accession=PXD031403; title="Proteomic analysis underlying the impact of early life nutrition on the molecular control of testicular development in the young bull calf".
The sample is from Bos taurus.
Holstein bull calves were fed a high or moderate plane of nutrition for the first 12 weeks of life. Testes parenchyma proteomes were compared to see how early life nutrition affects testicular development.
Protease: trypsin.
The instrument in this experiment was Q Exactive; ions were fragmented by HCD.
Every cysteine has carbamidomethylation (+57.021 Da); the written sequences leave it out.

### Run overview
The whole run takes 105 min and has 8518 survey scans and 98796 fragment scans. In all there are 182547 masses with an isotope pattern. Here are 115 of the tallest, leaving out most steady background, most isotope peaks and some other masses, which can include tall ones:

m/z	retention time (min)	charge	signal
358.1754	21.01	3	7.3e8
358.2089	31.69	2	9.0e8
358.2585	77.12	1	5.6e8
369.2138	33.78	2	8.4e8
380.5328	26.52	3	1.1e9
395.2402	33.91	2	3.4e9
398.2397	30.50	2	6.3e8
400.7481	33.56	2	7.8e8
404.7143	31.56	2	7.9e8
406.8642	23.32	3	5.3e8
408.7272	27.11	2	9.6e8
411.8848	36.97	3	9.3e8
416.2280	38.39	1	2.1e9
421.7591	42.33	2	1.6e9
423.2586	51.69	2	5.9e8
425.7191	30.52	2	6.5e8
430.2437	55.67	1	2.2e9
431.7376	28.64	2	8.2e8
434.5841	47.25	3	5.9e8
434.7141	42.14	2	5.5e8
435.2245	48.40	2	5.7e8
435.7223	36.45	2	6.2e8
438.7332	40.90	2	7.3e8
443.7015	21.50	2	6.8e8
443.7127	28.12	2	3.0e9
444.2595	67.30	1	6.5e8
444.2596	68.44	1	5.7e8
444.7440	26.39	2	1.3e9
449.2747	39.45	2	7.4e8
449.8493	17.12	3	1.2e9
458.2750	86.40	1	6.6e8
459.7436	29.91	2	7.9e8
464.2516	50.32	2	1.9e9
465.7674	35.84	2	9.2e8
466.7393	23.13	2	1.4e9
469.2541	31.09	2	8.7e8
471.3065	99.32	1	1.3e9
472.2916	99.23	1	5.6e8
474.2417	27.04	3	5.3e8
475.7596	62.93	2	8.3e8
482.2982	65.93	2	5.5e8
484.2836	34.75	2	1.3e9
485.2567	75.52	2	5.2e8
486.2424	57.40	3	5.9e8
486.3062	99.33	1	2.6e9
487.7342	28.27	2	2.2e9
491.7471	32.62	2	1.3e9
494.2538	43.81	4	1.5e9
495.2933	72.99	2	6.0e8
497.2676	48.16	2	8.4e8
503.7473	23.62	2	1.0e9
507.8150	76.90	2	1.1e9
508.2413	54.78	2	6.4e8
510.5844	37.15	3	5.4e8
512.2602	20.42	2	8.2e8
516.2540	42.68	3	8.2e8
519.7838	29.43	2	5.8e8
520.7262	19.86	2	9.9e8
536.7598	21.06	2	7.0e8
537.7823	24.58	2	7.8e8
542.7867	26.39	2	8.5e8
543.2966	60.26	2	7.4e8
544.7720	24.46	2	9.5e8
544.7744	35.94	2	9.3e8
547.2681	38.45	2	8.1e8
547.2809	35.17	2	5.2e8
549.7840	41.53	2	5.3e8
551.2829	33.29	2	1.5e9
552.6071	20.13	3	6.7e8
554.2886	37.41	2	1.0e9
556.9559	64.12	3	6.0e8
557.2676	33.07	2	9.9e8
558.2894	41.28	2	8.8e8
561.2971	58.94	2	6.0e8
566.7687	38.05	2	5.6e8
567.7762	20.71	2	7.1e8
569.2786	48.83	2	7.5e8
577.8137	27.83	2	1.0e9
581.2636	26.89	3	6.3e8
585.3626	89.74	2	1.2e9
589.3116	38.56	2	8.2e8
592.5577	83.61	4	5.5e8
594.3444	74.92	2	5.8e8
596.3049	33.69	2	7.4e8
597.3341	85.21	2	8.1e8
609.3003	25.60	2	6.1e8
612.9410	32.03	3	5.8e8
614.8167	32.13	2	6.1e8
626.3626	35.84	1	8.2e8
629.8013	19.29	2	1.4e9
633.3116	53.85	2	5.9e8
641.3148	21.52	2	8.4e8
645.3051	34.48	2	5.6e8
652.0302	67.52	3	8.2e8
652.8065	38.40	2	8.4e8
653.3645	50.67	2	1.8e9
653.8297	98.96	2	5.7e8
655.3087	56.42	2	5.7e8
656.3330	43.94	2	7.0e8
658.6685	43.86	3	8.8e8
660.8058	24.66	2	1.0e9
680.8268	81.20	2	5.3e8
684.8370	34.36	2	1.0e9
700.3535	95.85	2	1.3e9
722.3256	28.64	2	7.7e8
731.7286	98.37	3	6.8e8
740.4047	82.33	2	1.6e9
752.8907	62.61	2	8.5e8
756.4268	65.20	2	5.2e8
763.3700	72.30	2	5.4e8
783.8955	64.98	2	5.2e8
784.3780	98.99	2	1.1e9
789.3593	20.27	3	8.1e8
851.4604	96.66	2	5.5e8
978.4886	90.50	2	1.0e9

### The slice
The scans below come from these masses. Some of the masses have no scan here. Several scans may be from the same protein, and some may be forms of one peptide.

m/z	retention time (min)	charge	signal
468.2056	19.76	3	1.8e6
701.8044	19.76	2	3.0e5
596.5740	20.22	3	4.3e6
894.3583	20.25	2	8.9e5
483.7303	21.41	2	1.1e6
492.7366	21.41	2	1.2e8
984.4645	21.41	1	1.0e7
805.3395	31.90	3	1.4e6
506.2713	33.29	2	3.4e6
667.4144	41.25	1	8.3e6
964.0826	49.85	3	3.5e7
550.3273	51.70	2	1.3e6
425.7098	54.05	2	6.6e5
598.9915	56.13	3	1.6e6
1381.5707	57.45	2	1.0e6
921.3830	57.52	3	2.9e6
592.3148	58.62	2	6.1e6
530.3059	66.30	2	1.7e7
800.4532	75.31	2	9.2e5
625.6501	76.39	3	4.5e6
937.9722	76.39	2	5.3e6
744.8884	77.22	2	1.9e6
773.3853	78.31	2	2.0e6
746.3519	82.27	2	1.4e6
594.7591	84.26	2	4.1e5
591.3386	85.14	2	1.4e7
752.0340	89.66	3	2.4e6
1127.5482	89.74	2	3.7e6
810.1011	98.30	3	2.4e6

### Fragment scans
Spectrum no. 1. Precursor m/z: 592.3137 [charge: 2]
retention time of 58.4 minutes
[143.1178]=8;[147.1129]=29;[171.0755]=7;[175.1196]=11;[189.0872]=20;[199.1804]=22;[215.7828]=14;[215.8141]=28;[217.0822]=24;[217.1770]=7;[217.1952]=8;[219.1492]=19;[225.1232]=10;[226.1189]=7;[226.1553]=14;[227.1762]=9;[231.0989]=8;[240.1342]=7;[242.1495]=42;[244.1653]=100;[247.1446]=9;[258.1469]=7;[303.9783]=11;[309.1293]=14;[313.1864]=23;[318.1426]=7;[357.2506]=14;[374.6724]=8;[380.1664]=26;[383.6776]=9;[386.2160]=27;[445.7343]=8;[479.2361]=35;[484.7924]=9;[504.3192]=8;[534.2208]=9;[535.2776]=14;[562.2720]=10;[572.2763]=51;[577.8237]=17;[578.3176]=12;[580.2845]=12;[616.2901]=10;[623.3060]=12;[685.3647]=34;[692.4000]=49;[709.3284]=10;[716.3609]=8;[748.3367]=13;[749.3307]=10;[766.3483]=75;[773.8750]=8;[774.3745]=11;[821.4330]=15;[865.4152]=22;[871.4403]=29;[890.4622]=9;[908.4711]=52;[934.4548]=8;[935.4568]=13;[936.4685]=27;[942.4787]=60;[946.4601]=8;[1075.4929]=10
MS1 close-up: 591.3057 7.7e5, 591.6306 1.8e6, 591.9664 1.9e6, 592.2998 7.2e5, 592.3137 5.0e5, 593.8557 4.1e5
Putative peptide: LQAWLGEPGGR
Confidence: 99%
What each peak is: y1+ = 175.12; b2-NH3+ = 225.12; b2+ = 242.15; b3+ = 313.19; y4+ = 386.22; y6+ = 572.28; y7+ = 685.36; y8+ = 871.44; b9-NH3+ = 935.46; y9+ = 942.48
Further peaks fit a co-eluting peptide: NGHAVTEGVSETSFLPK/3 at m/z 591.63, with y1+ = 147.11; y2+ = 244.17; b3+ = 309.13; y3+ = 357.25; b4+ = 380.17; b5+ = 479.24; y4+ = 504.32; b6+ = 580.28; y6+ = 692.40; b7+ = 709.33; b8+ = 766.35; b9+ = 865.42; y8+ = 908.47

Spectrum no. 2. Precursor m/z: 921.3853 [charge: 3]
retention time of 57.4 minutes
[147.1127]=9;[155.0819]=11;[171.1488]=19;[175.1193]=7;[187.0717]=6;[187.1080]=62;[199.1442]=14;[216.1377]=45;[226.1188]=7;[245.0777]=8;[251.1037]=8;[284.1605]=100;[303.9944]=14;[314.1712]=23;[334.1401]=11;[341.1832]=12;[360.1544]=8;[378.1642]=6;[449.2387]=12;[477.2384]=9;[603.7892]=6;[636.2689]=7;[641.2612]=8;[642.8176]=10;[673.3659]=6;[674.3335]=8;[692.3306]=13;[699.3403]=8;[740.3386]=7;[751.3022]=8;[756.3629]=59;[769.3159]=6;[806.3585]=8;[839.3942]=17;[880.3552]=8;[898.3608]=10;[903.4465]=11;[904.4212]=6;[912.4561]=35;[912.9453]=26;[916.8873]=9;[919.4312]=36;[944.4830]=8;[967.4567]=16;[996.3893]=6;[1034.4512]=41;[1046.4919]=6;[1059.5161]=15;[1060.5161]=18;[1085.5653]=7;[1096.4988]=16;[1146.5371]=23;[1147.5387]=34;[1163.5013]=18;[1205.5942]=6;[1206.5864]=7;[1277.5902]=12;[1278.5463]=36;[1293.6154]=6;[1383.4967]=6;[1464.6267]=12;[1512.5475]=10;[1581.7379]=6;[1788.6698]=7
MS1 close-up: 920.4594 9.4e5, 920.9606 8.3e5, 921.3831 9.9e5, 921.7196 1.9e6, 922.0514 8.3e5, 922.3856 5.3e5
Putative peptide: VVDYSQFQESDDADEDYGRDSGPPA
Confidence: 99%
What each peak is: internal-GP = 155.08; a2+ = 171.15; internal-DA = 187.07; y2+ = 187.11; b2+ = 199.14; internal-DE = 245.08; internal-YS = 251.10; y3+ = 284.16; b3+ = 314.17; y4+ = 341.18; internal-VDY = 378.16; a4+ = 449.24; b4+ = 477.24; b6+ = 692.33; y7+ = 699.34; y8+ = 756.36; b7+ = 839.39; y17++ = 898.36; y9+ = 919.43; b8+ = 967.46; y10+ = 1034.45; b9+ = 1096.50; y11+ = 1163.50; y12+ = 1278.55

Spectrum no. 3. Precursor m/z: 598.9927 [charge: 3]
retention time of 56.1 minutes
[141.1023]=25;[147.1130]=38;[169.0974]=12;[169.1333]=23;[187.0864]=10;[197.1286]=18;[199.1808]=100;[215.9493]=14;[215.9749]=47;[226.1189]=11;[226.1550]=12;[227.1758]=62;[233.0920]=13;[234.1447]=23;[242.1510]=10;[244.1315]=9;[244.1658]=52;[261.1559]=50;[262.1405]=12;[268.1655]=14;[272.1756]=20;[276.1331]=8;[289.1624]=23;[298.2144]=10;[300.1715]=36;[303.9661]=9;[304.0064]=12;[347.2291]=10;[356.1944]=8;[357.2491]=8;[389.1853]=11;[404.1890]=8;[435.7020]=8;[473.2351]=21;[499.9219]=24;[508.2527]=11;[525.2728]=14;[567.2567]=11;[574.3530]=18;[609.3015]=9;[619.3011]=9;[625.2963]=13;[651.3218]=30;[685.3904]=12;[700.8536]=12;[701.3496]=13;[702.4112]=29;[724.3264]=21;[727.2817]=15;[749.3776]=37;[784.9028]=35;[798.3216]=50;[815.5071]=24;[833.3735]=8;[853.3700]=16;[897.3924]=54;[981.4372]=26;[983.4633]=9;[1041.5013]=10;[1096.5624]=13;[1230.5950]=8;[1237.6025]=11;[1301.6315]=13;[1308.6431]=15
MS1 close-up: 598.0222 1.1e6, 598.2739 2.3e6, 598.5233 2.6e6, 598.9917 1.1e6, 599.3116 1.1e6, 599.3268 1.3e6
Putative peptide: LIAPVAEEETRIPN[Deamidated]NK
Confidence: 65%
Not ruled out: LIAPVAEEETRIPNN[Deamidated]K (35%)
These differ only in where the modification sits.
What each peak is for the leading candidate: y1+ = 147.11; a2+ = 199.18; b2+ = 227.18; y2-NH3+ = 244.13; y2+ = 261.16; internal-APV = 268.17; b3+ = 298.21; y4+ = 473.24; y13+++ = 499.92; y11++ = 651.32; y12++ = 700.85; y12++ M+1 = 701.35; y13++ = 749.38; y14++ = 784.90; y10+ = 1230.60; y11+ = 1301.63

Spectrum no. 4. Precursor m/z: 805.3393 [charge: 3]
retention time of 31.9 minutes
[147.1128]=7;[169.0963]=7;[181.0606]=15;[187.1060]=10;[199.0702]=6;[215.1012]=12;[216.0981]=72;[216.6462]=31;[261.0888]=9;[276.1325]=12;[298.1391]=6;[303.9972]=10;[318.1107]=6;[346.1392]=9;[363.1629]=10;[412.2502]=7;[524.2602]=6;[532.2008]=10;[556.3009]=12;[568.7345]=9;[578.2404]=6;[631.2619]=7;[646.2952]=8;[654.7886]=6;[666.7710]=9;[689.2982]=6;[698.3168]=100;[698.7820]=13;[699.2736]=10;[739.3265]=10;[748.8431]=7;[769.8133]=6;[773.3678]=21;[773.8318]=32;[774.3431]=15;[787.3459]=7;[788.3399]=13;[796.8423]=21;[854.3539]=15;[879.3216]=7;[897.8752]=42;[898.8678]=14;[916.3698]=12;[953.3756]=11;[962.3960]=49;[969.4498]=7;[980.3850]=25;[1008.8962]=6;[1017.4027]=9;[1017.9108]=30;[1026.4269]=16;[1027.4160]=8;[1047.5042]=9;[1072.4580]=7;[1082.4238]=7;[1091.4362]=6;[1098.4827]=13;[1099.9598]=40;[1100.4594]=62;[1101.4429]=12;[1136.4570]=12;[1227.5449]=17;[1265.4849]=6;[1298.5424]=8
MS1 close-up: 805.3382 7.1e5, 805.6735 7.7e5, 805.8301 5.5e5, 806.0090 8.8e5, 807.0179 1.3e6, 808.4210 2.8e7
Putative peptide: SQFQESDDADEDYGRDSGPPAK
Confidence: 99%
What each peak is: y1+ = 147.11; internal-PA = 169.10; b2-NH3+ = 199.07; b2+ = 216.10; internal-QF = 276.13; b3-NH3+ = 346.14; b3+ = 363.16; y4+ = 412.25; y10++ = 524.26; y6+ = 556.30; y12++ = 646.30; b6-H2O+ = 689.30; y14++ = 739.33; y15-NH3++ = 788.34; y15++ = 796.84; y16++ = 854.35; y17++ = 897.88; y18-H2O++ = 953.38; y18++ = 962.40; y19-H2O++ = 1017.40; y19-NH3++ = 1017.91; y19++ = 1026.43; y10+ = 1047.50; y20-NH3++ = 1091.44; y20++ = 1099.96; y20++ M+1 = 1100.46

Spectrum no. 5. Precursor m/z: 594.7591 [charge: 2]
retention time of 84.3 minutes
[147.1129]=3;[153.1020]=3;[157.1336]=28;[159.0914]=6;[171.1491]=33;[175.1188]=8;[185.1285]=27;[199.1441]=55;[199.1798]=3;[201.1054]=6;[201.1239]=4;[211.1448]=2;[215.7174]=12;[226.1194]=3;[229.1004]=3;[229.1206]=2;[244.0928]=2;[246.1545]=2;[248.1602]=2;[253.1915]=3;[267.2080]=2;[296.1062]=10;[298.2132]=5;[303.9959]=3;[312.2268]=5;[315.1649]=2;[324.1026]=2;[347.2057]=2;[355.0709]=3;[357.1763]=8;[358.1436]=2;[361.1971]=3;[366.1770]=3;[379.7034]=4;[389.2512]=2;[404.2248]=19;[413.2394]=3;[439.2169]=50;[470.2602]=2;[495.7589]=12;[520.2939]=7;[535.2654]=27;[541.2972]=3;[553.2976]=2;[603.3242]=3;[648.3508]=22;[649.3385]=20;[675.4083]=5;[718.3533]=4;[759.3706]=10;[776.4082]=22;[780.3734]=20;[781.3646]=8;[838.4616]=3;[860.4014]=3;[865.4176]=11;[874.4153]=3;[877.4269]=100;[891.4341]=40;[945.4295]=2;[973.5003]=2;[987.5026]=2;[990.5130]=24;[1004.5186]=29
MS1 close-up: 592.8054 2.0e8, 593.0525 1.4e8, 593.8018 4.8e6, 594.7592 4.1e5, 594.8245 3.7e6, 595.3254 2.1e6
Putative peptide: CYFDIEWR
Confidence: 90%
What each peak is: imm W = 159.09; y1+ = 175.12; a2+ = 296.11; b2+ = 324.10; y2+ = 361.20; y4+ = 603.32; y5+ = 718.35; y6+ = 865.42

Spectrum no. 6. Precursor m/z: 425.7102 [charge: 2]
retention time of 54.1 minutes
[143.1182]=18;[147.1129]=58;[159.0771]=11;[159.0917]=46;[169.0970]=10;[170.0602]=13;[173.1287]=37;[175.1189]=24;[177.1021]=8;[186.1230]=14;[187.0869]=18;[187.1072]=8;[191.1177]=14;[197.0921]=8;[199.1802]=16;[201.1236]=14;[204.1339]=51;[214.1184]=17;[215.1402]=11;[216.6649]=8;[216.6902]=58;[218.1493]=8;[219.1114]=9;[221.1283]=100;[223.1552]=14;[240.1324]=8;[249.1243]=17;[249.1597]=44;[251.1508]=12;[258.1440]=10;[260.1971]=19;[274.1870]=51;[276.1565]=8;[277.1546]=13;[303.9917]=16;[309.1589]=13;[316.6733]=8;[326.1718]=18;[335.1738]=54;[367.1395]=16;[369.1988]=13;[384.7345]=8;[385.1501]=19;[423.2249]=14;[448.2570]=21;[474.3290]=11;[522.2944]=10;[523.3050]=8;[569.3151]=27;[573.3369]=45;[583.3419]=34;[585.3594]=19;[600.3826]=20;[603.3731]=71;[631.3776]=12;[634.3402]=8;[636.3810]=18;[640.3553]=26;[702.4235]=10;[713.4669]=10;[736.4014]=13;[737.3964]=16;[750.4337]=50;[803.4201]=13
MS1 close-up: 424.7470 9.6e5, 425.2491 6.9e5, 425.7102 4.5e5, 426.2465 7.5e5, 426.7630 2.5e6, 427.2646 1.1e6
Putative peptide: ESWLMGK
Confidence: 99%
What each peak is: y1+ = 147.11; imm W = 159.09; y2-H2O+ = 186.12; y2-NH3+ = 187.11; y2+ = 204.13; y5-NH3++ = 309.16; y3+ = 335.17; b3-H2O+ = 385.15; y4+ = 448.26; y5+ = 634.34
Further peaks fit a co-eluting peptide: LSLGTYASLHGR/3 at m/z 425.57, with y1+ = 175.12; b2+ = 201.12; y3+ = 369.20; y5+ = 569.32; y6+ = 640.36; y7+ = 803.42

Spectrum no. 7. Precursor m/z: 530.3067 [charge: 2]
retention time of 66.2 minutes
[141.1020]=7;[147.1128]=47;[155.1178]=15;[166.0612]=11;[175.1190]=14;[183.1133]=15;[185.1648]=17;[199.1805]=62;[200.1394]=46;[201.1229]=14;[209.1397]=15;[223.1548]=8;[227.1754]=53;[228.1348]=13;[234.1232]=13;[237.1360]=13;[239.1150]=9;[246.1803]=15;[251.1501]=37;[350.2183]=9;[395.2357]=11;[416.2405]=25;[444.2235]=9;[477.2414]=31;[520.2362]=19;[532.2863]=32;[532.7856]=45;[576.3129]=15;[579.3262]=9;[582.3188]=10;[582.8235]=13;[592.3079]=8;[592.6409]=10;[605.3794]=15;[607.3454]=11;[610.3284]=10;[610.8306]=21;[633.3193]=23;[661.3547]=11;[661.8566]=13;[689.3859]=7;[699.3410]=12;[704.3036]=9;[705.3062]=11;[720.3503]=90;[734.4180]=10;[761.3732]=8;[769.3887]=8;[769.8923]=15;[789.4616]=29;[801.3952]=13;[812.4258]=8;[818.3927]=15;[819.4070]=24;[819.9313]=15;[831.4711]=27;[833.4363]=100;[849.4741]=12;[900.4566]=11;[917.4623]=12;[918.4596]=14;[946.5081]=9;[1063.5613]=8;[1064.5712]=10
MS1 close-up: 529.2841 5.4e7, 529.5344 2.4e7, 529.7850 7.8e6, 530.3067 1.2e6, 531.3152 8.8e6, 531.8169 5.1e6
Putative peptide: LLISLSEER
Confidence: 99%
What each peak is: y1+ = 175.12; a2+ = 199.18; b2+ = 227.18; y4+ = 520.24; y5+ = 633.32; y6+ = 720.35; y7+ = 833.44

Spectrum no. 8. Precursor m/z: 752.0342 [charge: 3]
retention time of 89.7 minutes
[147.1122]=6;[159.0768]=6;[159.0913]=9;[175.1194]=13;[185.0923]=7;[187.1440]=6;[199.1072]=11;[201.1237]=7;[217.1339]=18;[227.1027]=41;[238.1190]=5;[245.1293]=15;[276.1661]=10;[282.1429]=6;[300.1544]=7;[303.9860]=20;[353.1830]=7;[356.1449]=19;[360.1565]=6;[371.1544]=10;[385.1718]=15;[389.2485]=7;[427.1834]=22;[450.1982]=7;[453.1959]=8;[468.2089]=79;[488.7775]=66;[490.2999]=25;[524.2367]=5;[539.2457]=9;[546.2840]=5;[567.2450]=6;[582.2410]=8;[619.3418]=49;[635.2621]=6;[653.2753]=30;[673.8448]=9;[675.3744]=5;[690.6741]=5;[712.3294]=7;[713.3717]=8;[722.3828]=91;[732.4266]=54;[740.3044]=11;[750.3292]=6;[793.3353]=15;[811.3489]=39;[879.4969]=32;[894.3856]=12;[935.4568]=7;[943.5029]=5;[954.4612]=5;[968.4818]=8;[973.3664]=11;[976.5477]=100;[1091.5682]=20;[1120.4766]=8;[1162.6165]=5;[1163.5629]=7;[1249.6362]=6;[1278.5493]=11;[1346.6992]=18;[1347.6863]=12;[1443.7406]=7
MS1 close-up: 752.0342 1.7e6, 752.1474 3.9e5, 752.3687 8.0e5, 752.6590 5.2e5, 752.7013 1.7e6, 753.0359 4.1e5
Putative peptide: ASPEPEEAPPSADPFLETLTR
Confidence: 99%
What each peak is: b2+ = 159.08; y1+ = 175.12; internal-SP = 185.09; internal-PE-CO = 199.11; internal-PF-CO = 217.13; internal-PE = 227.10; b3-H2O+ = 238.12; internal-PF = 245.13; y2+ = 276.17; internal-PPS = 282.14; internal-APPS = 353.18; internal-EPE = 356.14; internal-DPF = 360.16; internal-PSAD = 371.15; b4+ = 385.17; y3+ = 389.25; internal-PEEA = 427.18; internal-PEPE = 453.20; internal-PPSAD = 468.21; y8++ = 488.78; y4+ = 490.30; internal-PEEAP = 524.24; y9++ = 546.28; internal-PEPEE = 582.24; y5+ = 619.34; internal-PEPEEA = 653.28; y12++ = 673.84; y13-H2O++ = 713.37; y13++ = 722.38; y6+ = 732.43; b7+ = 740.30; b8-H2O+ = 793.34; b8+ = 811.35; y7+ = 879.50; y17++ = 935.46; y8+ = 976.55; y9+ = 1091.57; y10+ = 1162.62; y11+ = 1249.64; b13+ = 1278.55; y12+ = 1346.70; y13+ = 1443.74

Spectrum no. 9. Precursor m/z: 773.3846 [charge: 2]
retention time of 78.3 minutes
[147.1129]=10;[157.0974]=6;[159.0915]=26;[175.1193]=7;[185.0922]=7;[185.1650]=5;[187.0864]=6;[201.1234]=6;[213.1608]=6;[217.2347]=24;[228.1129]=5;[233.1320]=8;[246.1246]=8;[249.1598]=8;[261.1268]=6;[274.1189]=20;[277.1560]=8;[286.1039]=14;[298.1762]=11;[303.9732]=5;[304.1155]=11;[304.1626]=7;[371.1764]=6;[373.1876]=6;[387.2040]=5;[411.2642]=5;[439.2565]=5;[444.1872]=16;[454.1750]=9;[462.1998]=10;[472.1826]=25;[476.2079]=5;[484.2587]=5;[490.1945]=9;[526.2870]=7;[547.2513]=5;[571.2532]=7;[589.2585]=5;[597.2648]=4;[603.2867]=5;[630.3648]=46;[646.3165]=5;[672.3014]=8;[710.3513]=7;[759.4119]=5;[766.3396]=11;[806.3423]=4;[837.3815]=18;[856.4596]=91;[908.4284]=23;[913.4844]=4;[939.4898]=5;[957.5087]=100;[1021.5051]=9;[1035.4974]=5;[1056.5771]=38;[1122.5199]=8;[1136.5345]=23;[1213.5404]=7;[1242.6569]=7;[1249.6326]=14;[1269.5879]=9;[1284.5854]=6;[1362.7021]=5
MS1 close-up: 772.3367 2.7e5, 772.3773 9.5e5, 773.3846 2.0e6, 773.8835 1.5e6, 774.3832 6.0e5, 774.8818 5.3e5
Putative peptide: ESSWVTPEPCLLK
Confidence: 99%
What each peak is: y1+ = 147.11; imm W = 159.09; internal-VT = 201.12; internal-SW-CO = 246.12; internal-SW = 274.12; b3-H2O+ = 286.10; b3+ = 304.12; internal-PCL = 371.18; internal-SWV = 373.19; internal-WVT = 387.20; a4+ = 462.20; b4-H2O+ = 472.18; internal-WVTP = 484.26; b4+ = 490.19; b5-H2O+ = 571.25; b5+ = 589.26; y5+ = 630.36; b6-H2O+ = 672.30; internal-PEPCLL = 710.35; y6+ = 759.41; y7+ = 856.46; y8-H2O+ = 939.49; y8+ = 957.51; y9+ = 1056.58; y10+ = 1242.66
Further peaks fit a co-eluting peptide: SPLLDLAAYDQQGR/2 at m/z 773.90, with y1+ = 175.12; b2+ = 185.09; b3+ = 298.18; b4+ = 411.26; b5+ = 526.29; y5+ = 603.29; y7+ = 837.38; y8+ = 908.43; y9+ = 1021.51; y10+ = 1136.53; y12+ = 1362.70

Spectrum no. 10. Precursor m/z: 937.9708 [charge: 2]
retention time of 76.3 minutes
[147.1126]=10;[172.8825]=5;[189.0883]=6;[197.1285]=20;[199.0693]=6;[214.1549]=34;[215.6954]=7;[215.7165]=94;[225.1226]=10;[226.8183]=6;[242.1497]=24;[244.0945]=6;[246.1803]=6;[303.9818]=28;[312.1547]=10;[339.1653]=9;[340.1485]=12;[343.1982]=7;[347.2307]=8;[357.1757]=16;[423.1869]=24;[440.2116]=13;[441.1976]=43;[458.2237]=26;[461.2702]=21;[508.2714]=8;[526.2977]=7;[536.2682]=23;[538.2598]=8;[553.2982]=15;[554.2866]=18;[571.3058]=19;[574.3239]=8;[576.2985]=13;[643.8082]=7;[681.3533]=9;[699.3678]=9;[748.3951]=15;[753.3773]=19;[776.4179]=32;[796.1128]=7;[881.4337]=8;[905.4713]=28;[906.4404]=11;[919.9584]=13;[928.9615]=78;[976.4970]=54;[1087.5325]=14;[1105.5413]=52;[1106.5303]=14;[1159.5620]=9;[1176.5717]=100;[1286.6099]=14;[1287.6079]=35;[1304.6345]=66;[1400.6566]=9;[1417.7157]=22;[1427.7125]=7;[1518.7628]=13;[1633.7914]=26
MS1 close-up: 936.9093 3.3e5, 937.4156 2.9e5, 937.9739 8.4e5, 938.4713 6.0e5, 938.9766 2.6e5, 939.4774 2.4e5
Putative peptide: QLDTLQAEAESLDNTVK
Confidence: 99%
What each peak is: y1+ = 147.11; a2+ = 214.15; b2-NH3+ = 225.12; b2+ = 242.15; y2+ = 246.18; b3-H2O+ = 339.17; b3-NH3+ = 340.15; internal-TLQ = 343.20; y3+ = 347.23; b3+ = 357.18; b4-H2O+ = 440.21; b4-NH3+ = 441.20; b4+ = 458.22; y4+ = 461.27; b5-H2O+ = 553.30; b5-NH3+ = 554.29; b5+ = 571.31; y5+ = 576.30; y12-H2O++ = 643.81; b6-H2O+ = 681.35; b6+ = 699.37; b7-NH3+ = 753.38; y7+ = 776.42; b8-H2O+ = 881.43; precursor-H2O++ = 928.96; y9+ = 976.50; y10-H2O+ = 1087.53; y10+ = 1105.54; y11-NH3+ = 1159.56; y11+ = 1176.57; y12-H2O+ = 1286.61; y12-NH3+ = 1287.61; y12+ = 1304.63; y13+ = 1417.72; y14+ = 1518.76; y15+ = 1633.79

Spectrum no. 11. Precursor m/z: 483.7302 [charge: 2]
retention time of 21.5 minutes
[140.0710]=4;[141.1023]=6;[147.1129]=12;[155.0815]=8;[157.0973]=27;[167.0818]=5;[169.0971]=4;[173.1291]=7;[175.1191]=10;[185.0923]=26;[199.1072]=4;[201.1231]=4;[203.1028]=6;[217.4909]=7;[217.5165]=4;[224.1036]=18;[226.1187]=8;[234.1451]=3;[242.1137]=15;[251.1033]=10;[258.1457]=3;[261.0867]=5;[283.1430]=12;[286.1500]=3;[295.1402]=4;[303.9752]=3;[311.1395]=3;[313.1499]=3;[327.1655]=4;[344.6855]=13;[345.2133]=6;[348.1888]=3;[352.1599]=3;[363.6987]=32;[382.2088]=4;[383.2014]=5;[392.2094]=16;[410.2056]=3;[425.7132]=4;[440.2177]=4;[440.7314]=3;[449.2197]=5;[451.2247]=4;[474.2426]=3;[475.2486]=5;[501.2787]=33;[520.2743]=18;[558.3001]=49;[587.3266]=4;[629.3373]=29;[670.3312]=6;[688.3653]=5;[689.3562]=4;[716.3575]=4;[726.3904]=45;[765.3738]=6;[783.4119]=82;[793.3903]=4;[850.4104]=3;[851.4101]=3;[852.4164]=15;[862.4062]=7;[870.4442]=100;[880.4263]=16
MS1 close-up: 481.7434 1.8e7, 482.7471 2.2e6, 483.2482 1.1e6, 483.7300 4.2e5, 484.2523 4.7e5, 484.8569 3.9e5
Putative peptide: D[Dehydrated]YSVTANSK
Confidence: 25%
Not ruled out: DYS[Dehydrated]VTANSK (15%); other (60%)
These differ only in where the modification sits.
What each peak is for the leading candidate: y1+ = 147.11; y2+ = 234.15; b2+ = 261.09; y7-H2O++ = 344.69; y3+ = 348.19; y5+ = 520.27; y7-H2O+ = 688.37; y7-NH3+ = 689.36; y8-NH3+ = 852.42

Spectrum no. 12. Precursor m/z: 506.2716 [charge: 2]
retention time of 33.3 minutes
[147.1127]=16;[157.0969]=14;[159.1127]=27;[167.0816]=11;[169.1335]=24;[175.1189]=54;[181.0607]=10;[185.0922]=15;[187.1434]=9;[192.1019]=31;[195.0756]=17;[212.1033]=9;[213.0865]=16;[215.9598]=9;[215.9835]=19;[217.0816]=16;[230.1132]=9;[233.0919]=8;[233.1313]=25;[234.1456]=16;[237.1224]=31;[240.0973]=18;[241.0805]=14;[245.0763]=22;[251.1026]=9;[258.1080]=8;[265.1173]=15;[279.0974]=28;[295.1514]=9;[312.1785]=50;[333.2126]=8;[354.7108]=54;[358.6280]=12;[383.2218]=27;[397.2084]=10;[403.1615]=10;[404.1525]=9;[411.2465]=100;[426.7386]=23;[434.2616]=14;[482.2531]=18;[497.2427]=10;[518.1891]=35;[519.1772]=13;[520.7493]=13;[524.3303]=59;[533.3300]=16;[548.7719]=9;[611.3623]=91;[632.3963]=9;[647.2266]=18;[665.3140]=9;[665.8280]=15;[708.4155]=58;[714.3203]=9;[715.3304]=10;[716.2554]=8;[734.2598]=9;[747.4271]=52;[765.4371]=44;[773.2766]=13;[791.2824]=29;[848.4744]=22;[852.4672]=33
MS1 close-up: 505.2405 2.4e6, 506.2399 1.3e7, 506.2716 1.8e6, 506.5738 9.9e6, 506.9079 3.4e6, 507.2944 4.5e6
Putative peptide: YTDVVTVSK
Confidence: 90%
What each peak is: y1+ = 147.11; y2+ = 234.15; a2+ = 237.12; b2+ = 265.12; y3+ = 333.21; y4+ = 434.26; y5+ = 533.33; y6+ = 632.40; y7+ = 747.43; y8+ = 848.47

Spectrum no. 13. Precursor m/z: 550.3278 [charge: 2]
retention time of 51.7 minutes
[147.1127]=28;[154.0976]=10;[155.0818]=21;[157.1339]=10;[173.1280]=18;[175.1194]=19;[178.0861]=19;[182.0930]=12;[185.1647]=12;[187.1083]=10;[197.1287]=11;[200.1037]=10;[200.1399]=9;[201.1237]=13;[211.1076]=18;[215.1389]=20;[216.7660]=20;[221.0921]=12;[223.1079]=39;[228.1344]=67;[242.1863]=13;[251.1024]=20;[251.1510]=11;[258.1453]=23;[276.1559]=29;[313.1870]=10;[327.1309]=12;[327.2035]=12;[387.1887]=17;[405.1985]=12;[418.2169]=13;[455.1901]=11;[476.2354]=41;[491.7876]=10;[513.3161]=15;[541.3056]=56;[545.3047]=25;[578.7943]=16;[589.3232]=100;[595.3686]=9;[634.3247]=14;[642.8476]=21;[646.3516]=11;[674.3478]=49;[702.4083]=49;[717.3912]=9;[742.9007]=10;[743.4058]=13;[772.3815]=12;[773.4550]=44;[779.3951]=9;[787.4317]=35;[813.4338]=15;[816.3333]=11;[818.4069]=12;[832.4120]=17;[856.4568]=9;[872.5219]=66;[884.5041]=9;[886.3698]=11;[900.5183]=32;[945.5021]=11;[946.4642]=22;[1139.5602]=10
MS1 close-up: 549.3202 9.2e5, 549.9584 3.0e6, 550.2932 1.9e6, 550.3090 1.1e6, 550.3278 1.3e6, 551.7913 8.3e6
Putative peptide: VQVALGNIASK
Confidence: 99%
What each peak is: y1+ = 147.11; a2+ = 200.14; b2-NH3+ = 211.11; b2+ = 228.13; y5-NH3++ = 258.15; b3+ = 327.20; y10-H2O++ = 491.79; y6+ = 589.32; y7+ = 702.41; y8+ = 773.46; y9+ = 872.52

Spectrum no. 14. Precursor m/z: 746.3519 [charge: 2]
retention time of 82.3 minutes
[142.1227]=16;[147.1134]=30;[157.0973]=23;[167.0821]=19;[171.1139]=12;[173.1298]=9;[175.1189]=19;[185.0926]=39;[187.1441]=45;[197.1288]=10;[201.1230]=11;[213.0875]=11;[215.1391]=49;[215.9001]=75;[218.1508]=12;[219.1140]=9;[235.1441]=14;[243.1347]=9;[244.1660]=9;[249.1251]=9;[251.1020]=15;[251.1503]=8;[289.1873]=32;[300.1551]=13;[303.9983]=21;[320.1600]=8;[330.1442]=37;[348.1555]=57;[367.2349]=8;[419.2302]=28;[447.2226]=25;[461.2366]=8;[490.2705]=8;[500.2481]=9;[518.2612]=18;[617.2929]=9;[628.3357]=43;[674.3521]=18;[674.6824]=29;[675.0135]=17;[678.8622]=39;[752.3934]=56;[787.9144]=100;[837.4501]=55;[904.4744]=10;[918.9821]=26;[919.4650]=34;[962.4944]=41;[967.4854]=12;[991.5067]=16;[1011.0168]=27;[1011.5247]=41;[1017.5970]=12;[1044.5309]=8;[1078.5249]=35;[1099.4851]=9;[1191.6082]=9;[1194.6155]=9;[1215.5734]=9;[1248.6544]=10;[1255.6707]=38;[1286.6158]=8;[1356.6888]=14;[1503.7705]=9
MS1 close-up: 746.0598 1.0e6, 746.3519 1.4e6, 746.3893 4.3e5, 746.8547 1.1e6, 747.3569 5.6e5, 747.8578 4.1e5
Putative peptide: none found

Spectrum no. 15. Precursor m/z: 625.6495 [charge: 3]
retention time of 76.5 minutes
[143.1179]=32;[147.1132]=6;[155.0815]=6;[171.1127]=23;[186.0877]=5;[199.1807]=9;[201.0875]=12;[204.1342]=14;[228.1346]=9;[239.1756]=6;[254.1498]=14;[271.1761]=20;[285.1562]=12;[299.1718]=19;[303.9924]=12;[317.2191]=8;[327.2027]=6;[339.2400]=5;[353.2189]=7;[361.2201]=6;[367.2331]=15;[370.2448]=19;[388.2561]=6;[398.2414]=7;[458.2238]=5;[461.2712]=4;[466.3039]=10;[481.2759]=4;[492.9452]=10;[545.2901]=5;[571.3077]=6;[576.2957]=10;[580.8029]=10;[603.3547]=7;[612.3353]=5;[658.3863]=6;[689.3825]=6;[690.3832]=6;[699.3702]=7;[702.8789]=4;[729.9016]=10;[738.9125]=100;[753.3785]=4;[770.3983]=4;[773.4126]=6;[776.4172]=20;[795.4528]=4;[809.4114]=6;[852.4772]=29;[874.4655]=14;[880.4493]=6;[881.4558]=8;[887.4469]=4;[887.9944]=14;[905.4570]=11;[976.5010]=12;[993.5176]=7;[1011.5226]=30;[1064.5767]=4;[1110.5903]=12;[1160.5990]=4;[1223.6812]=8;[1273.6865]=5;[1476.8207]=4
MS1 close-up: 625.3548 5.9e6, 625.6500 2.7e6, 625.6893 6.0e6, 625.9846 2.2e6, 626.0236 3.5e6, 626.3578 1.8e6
The same neutral mass as scan 10, at another charge and at about the same time. Recurring here: that scan's b4+, b5+, b6+, y1+, y4+, y5+, y7+ and y9+.
Putative peptide: QLDTLQAEAESLDNTVK
Confidence: 90%
What each peak is: y1+ = 147.11; b4+ = 458.22; y4+ = 461.27; b5+ = 571.31; y5+ = 576.30; y6+ = 689.38; b6+ = 699.37; b7-NH3+ = 753.38; b7+ = 770.40; y7+ = 776.42; y8-H2O+ = 887.45; y8+ = 905.46; y9+ = 976.50
Further peaks fit a co-eluting peptide: VAGGLPGVLVHTDAAQALGK/3 at m/z 625.35, with b2+ = 171.11; y2+ = 204.13; b3+ = 228.13; b4+ = 285.16; y3+ = 317.22; y4+ = 388.26; b5+ = 398.24; y7+ = 658.39; y8+ = 773.41; y9+ = 874.47; y10+ = 1011.52; y11+ = 1110.59; y12+ = 1223.68; y15+ = 1476.82

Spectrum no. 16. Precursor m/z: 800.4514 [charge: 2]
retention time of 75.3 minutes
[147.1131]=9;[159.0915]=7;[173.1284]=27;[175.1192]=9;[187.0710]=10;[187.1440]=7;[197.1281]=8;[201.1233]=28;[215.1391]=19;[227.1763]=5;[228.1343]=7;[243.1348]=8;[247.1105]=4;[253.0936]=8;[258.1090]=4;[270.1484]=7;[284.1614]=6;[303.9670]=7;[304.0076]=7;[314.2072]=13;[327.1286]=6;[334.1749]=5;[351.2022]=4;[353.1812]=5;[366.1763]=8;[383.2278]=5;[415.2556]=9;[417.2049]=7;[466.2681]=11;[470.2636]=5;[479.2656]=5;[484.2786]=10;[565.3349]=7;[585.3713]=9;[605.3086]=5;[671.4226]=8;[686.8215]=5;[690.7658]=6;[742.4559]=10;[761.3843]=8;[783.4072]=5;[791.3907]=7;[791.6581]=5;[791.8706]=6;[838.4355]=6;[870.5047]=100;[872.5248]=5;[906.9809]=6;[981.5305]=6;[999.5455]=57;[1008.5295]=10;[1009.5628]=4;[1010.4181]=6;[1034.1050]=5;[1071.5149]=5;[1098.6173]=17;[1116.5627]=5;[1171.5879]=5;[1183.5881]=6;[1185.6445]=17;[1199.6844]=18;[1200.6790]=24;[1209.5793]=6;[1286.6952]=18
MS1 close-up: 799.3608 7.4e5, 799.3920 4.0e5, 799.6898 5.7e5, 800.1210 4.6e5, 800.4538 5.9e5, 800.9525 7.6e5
Putative peptide: SIITSVEPSTPTVLR
Confidence: 99%
What each peak is: a2+ = 173.13; y1+ = 175.12; internal-IT-CO = 187.14; internal-IT-H2O = 197.13; b2+ = 201.12; internal-IT = 215.14; internal-II = 227.18; b3+ = 314.21; b4+ = 415.26; b5-H2O+ = 484.28; y5+ = 585.37; y8+ = 870.50; y9-H2O+ = 981.53; y9+ = 999.55; y10+ = 1098.62; y11+ = 1185.64; y12+ = 1286.70

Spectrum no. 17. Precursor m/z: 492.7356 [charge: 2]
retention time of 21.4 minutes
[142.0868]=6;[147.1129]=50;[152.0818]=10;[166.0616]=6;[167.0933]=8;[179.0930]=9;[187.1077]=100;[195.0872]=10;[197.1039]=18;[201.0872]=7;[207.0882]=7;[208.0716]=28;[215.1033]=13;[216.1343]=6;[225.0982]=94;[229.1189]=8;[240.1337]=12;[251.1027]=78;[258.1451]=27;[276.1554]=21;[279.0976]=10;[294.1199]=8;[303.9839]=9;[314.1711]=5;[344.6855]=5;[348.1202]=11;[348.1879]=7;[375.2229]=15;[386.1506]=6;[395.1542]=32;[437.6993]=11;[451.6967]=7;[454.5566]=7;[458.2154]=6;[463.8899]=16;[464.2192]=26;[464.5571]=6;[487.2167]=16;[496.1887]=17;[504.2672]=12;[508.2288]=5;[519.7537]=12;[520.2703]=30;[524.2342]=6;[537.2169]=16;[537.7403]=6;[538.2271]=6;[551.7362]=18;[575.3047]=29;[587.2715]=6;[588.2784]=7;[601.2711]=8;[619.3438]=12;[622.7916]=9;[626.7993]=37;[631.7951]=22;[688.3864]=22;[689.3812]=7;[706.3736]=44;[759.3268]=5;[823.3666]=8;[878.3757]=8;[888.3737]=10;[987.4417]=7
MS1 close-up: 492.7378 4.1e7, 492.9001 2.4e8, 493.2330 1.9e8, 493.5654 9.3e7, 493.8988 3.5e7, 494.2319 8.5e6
Putative peptide: DYSVTANSK
Confidence: 99%
What each peak is: y1+ = 147.11; y2-H2O+ = 216.13; a2+ = 251.10; b2+ = 279.10; y7-H2O++ = 344.69; b3-H2O+ = 348.12; y3+ = 348.19; y5+ = 520.27; y6+ = 619.34; y7+ = 706.37

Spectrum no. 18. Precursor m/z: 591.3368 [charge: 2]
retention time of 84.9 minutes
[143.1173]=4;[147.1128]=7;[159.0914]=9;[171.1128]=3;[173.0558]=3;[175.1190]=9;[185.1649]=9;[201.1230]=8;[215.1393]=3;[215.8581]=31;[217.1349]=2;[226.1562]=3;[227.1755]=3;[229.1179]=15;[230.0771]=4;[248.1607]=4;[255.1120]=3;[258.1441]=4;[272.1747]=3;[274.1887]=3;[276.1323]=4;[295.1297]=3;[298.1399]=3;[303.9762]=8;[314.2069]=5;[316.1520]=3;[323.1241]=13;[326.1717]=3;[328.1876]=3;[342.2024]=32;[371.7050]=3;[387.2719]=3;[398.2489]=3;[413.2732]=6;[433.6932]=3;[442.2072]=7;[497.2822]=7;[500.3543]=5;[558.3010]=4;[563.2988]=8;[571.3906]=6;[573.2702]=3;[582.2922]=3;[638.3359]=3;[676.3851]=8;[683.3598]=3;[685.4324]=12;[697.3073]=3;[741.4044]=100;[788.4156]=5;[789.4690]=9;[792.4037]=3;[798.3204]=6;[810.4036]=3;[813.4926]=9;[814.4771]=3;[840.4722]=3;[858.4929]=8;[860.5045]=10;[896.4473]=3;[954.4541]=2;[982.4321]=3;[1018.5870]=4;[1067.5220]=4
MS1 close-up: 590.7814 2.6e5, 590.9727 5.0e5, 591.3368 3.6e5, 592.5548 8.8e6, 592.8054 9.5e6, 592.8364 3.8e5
Putative peptide: LDLVPFPQPR
Confidence: 99%
What each peak is: y1+ = 175.12; a2+ = 201.12; b2+ = 229.12; y2+ = 272.17; a3+ = 314.21; internal-DLV = 328.19; b3+ = 342.20; y4+ = 497.28; y6+ = 741.40; y7+ = 840.47

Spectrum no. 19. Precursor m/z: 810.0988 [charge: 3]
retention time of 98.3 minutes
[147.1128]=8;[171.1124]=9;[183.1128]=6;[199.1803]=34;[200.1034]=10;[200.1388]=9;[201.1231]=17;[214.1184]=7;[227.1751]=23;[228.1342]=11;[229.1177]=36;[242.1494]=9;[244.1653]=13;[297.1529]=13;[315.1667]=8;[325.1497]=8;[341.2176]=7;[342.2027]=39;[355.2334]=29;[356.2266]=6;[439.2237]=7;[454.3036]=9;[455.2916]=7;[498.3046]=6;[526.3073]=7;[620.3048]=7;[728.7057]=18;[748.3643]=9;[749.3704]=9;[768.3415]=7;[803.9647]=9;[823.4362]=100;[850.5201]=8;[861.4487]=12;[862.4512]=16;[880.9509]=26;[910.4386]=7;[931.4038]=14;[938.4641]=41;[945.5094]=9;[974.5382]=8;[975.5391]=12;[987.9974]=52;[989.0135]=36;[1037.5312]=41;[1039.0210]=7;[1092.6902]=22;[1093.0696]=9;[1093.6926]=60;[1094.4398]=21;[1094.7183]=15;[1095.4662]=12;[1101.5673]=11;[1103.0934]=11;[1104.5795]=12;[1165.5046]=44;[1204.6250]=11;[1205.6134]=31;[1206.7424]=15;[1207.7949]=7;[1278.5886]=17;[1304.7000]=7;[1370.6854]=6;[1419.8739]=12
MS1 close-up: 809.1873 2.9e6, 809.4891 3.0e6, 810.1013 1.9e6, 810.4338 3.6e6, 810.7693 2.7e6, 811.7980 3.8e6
Putative peptide: LLQVVDDPQALATFLRDEQTR
Confidence: 90%
What each peak is: a2+ = 199.18; b2+ = 227.18; internal-PQA = 297.15; internal-LQV = 341.22; b3+ = 355.23; b4+ = 454.30; y14++ = 823.44; y15++ = 880.95; y16++ = 938.46; y17++ = 988.00; y18++ = 1037.53; y19++ = 1101.57
Further peaks fit a co-eluting peptide: DLLIAYYDVDYEK/2 at m/z 810.39, with y1+ = 147.11; b2+ = 229.12; b3+ = 342.20; y6+ = 768.34; y7+ = 931.40; y9+ = 1165.50; y10+ = 1278.59

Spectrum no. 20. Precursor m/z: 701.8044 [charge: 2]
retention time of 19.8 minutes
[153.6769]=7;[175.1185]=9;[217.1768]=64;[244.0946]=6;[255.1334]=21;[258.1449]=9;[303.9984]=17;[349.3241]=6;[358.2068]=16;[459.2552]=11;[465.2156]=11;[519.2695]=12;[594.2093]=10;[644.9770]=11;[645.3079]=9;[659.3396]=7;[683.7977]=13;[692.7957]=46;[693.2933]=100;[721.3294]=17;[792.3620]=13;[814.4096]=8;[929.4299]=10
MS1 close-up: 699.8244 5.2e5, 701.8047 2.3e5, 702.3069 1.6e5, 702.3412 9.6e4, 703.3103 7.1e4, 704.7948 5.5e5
Putative peptide: QETDHASDMVNR
Confidence: 90%
What each peak is: y1+ = 175.12; y8++ = 465.22; y4+ = 519.27; b5-NH3+ = 594.21; precursor-H2O++ = 692.80; precursor-NH3++ = 693.29; y6+ = 721.33; y7+ = 792.36; y8+ = 929.43

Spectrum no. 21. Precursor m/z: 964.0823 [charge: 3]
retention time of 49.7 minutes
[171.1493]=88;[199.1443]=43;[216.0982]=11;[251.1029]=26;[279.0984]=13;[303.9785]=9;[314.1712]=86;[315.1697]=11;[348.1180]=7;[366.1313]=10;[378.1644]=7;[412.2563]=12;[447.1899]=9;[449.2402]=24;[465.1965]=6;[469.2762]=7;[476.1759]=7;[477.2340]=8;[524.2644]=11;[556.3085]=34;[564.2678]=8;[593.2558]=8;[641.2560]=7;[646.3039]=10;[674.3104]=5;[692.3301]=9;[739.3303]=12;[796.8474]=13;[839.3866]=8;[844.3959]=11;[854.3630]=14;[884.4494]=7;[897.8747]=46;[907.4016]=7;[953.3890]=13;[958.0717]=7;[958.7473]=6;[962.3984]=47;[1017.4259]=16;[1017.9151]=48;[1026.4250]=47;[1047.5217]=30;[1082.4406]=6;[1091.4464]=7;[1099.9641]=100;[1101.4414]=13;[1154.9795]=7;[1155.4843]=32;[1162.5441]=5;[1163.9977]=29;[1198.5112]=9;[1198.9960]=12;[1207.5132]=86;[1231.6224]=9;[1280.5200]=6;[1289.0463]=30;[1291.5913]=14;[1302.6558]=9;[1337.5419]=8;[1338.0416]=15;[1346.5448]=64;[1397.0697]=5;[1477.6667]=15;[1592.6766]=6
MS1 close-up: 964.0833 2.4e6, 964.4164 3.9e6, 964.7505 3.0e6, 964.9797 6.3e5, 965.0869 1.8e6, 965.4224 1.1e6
Relative to scan 2, this peptide measures about 128.09 Da heavier. Shared peaks include that scan's b2+, b3+, b4+, b6+ and b7+. Shifted by that mass: that scan's y3+ to 412.26 (y4+ here), y4+ to 469.28 (y5+ here), y8+ to 884.45 (y9+ here), y9+ to 1047.52 (y10+ here), y10+ to 1162.54 (y11+ here).
Putative peptide: VVDYSQFQESDDADEDYGRDSGPPAK
Confidence: 99%
What each peak is: a2+ = 171.15; b2+ = 199.14; internal-SQ = 216.10; internal-YS = 251.10; internal-DY = 279.10; b3+ = 314.17; internal-DYS-H2O = 348.12; internal-DYS = 366.13; internal-VDY = 378.16; y4+ = 412.26; a4+ = 449.24; internal-VDYS = 465.20; y5+ = 469.28; b4+ = 477.23; y10++ = 524.26; y6+ = 556.31; b5+ = 564.27; y12++ = 646.30; b6-H2O+ = 674.31; b6+ = 692.33; y14++ = 739.33; y15++ = 796.85; b7+ = 839.39; y16++ = 854.36; y9+ = 884.45; y17++ = 897.87; y18-H2O++ = 953.39; precursor-H2O+++ = 958.07; y18++ = 962.40; y19-H2O++ = 1017.43; y19-NH3++ = 1017.92; y19++ = 1026.43; y10+ = 1047.52; y20-NH3++ = 1091.45; y20++ = 1099.96; b19-H2O++ = 1101.44; y21-H2O++ = 1154.98; y21-NH3++ = 1155.48; y11+ = 1162.54; y21++ = 1164.00; y22-H2O++ = 1198.51; y22-NH3++ = 1199.00; y22++ = 1207.51; y23++ = 1289.05; y12+ = 1291.59; y24-H2O++ = 1337.54; y24-NH3++ = 1338.04; y24++ = 1346.54; y14+ = 1477.67; y15+ = 1592.68

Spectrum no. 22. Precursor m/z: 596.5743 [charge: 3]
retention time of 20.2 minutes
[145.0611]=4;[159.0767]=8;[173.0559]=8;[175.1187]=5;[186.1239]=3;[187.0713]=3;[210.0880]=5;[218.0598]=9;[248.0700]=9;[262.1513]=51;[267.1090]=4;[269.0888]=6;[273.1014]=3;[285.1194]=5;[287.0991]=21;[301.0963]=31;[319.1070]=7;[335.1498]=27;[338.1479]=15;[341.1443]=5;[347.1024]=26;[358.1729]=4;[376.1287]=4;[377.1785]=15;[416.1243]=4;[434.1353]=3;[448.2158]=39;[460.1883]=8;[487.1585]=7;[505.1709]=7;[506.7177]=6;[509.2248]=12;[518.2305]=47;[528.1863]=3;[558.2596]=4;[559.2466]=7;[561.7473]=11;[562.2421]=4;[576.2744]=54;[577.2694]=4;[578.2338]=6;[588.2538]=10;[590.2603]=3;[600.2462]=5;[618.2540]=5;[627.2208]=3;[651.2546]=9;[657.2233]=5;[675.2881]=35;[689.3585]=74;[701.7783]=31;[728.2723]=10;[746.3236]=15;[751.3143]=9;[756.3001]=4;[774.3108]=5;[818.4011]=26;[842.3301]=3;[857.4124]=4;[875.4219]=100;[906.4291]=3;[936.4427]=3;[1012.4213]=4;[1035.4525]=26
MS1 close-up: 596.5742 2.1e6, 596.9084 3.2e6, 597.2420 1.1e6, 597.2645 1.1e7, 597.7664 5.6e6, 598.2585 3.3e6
Putative peptide: DGNVTCEHEAPGADCR
Confidence: 99%
What each peak is: a2+ = 145.06; b2+ = 173.06; y1+ = 175.12; b3-H2O+ = 269.09; b3+ = 287.10; y2+ = 335.15; y6++ = 338.15; internal-PGAD = 341.14; internal-ADC = 347.10; y9++ = 506.72; internal-TCEH = 528.19; y5+ = 578.23; y11++ = 651.25; y6+ = 675.29; y12++ = 701.78; y7+ = 746.32; y13++ = 751.31; y9+ = 1012.42
Further peaks fit a co-eluting peptide: ASCGELQADSR/2 at m/z 597.26, with b2+ = 159.08; y2+ = 262.15; b3+ = 319.11; b4+ = 376.13; y3+ = 377.18; y4+ = 448.22; b5+ = 505.17; y5+ = 576.27; b6+ = 618.25; y6+ = 689.36; y7+ = 818.40; y8+ = 875.42; y9+ = 1035.45

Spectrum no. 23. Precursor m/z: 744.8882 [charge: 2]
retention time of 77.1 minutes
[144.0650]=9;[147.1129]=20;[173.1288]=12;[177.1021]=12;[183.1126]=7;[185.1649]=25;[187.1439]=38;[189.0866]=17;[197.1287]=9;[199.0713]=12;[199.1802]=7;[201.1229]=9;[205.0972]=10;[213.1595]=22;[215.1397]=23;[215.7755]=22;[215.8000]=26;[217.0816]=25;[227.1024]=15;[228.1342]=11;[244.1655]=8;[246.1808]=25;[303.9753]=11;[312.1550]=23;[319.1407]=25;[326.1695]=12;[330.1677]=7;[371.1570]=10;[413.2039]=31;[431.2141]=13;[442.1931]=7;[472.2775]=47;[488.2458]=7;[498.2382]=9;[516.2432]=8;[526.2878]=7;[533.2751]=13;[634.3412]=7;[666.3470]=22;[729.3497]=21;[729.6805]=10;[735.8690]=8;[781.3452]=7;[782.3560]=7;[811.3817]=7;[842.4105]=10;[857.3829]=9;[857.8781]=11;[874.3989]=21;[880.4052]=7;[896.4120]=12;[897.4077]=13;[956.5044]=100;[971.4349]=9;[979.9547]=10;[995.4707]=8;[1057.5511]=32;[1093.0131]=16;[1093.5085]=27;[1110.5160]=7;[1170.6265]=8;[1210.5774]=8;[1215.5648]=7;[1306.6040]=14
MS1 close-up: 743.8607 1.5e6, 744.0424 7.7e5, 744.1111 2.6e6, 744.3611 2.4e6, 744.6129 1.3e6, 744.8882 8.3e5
Putative peptide: GFNLTPLNQDELK
Confidence: 90%
What each peak is: y1+ = 147.11; a2+ = 177.10; b2+ = 205.10; b3+ = 319.14; b5-NH3+ = 516.24; b5+ = 533.28; y8+ = 956.50; y9+ = 1057.55; y10+ = 1170.63

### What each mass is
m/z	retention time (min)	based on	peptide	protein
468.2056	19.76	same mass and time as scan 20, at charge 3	QETDHASDMVNR	IQGAP2
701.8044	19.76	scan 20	QETDHASDMVNR	IQGAP2
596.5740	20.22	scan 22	DGNVTCEHEAPGADCR	FSCN1
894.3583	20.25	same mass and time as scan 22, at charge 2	DGNVTCEHEAPGADCR	FSCN1
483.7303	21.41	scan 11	D[Dehydrated]YSVTANSK (only a guess)	LDHB, if the peptide is right
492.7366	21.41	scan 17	DYSVTANSK	LDHB
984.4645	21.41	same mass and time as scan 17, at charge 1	DYSVTANSK	LDHB
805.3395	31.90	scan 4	SQFQESDDADEDYGRDSGPPAK	NUCKS1
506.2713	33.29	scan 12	YTDVVTVSK	IQGAP2
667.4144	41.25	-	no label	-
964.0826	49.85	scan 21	VVDYSQFQESDDADEDYGRDSGPPAK	NUCKS1
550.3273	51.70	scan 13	VQVALGNIASK	DCTN3
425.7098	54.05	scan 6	ESWLMGK	IQGAP2
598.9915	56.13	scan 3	LIAPVAEEETRIPN[Deamidated]NK (site uncertain)	LDHB
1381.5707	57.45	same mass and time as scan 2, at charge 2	VVDYSQFQESDDADEDYGRDSGPPA	NUCKS1
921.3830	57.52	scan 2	VVDYSQFQESDDADEDYGRDSGPPA	NUCKS1
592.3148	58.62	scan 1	LQAWLGEPGGR	AMH
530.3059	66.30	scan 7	LLISLSEER	AMH
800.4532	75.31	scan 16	SIITSVEPSTPTVLR	NCOR2
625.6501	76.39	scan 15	QLDTLQAEAESLDNTVK	LAMB1
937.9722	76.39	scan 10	QLDTLQAEAESLDNTVK	LAMB1
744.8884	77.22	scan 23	GFNLTPLNQDELK	PDRG1
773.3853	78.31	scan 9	ESSWVTPEPCLLK	IQGAP2
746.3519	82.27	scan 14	no label	-
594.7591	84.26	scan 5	CYFDIEWR	FSCN1
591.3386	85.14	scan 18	LDLVPFPQPR	AMH
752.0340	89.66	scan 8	ASPEPEEAPPSADPFLETLTR	AMH
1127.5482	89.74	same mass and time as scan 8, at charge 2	ASPEPEEAPPSADPFLETLTR	AMH
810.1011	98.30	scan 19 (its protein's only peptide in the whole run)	LLQVVDDPQALATFLRDEQTR	GRWD1 (rests on one peptide)

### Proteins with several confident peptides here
- Scans 1, 7, 8 and 18: 4 peptides of Muellerian-inhibiting factor (AMH, P03972). These scans cover residues 132-142, 281-311 and 550-558 of its 575 residues.
- Scans 2, 4 and 21: 3 peptides of Nuclear ubiquitous casein and cyclin-dependent kinase substrate 1 (NUCKS1, Q29S11). These scans cover residues 10-35 of its 243 residues.
- Scans 3 and 17: 2 peptides of L-lactate dehydrogenase B chain (LDHB, Q5E9B1). These scans cover residues 8-23 and 83-91 of its 334 residues. Scan 11 may belong here too.
- Scans 5 and 22: 2 peptides of Fascin (FSCN1, Q3MHK9). These scans cover residues 75-90 and 334-341 of its 493 residues.
- Scans 6, 9, 12 and 20: 4 peptides of IQ motif containing GTPase activating protein 2 (IQGAP2, A0AAA9TH36). These scans cover residues 619-638, 1197-1205 and 1331-1342 of its 1575 residues.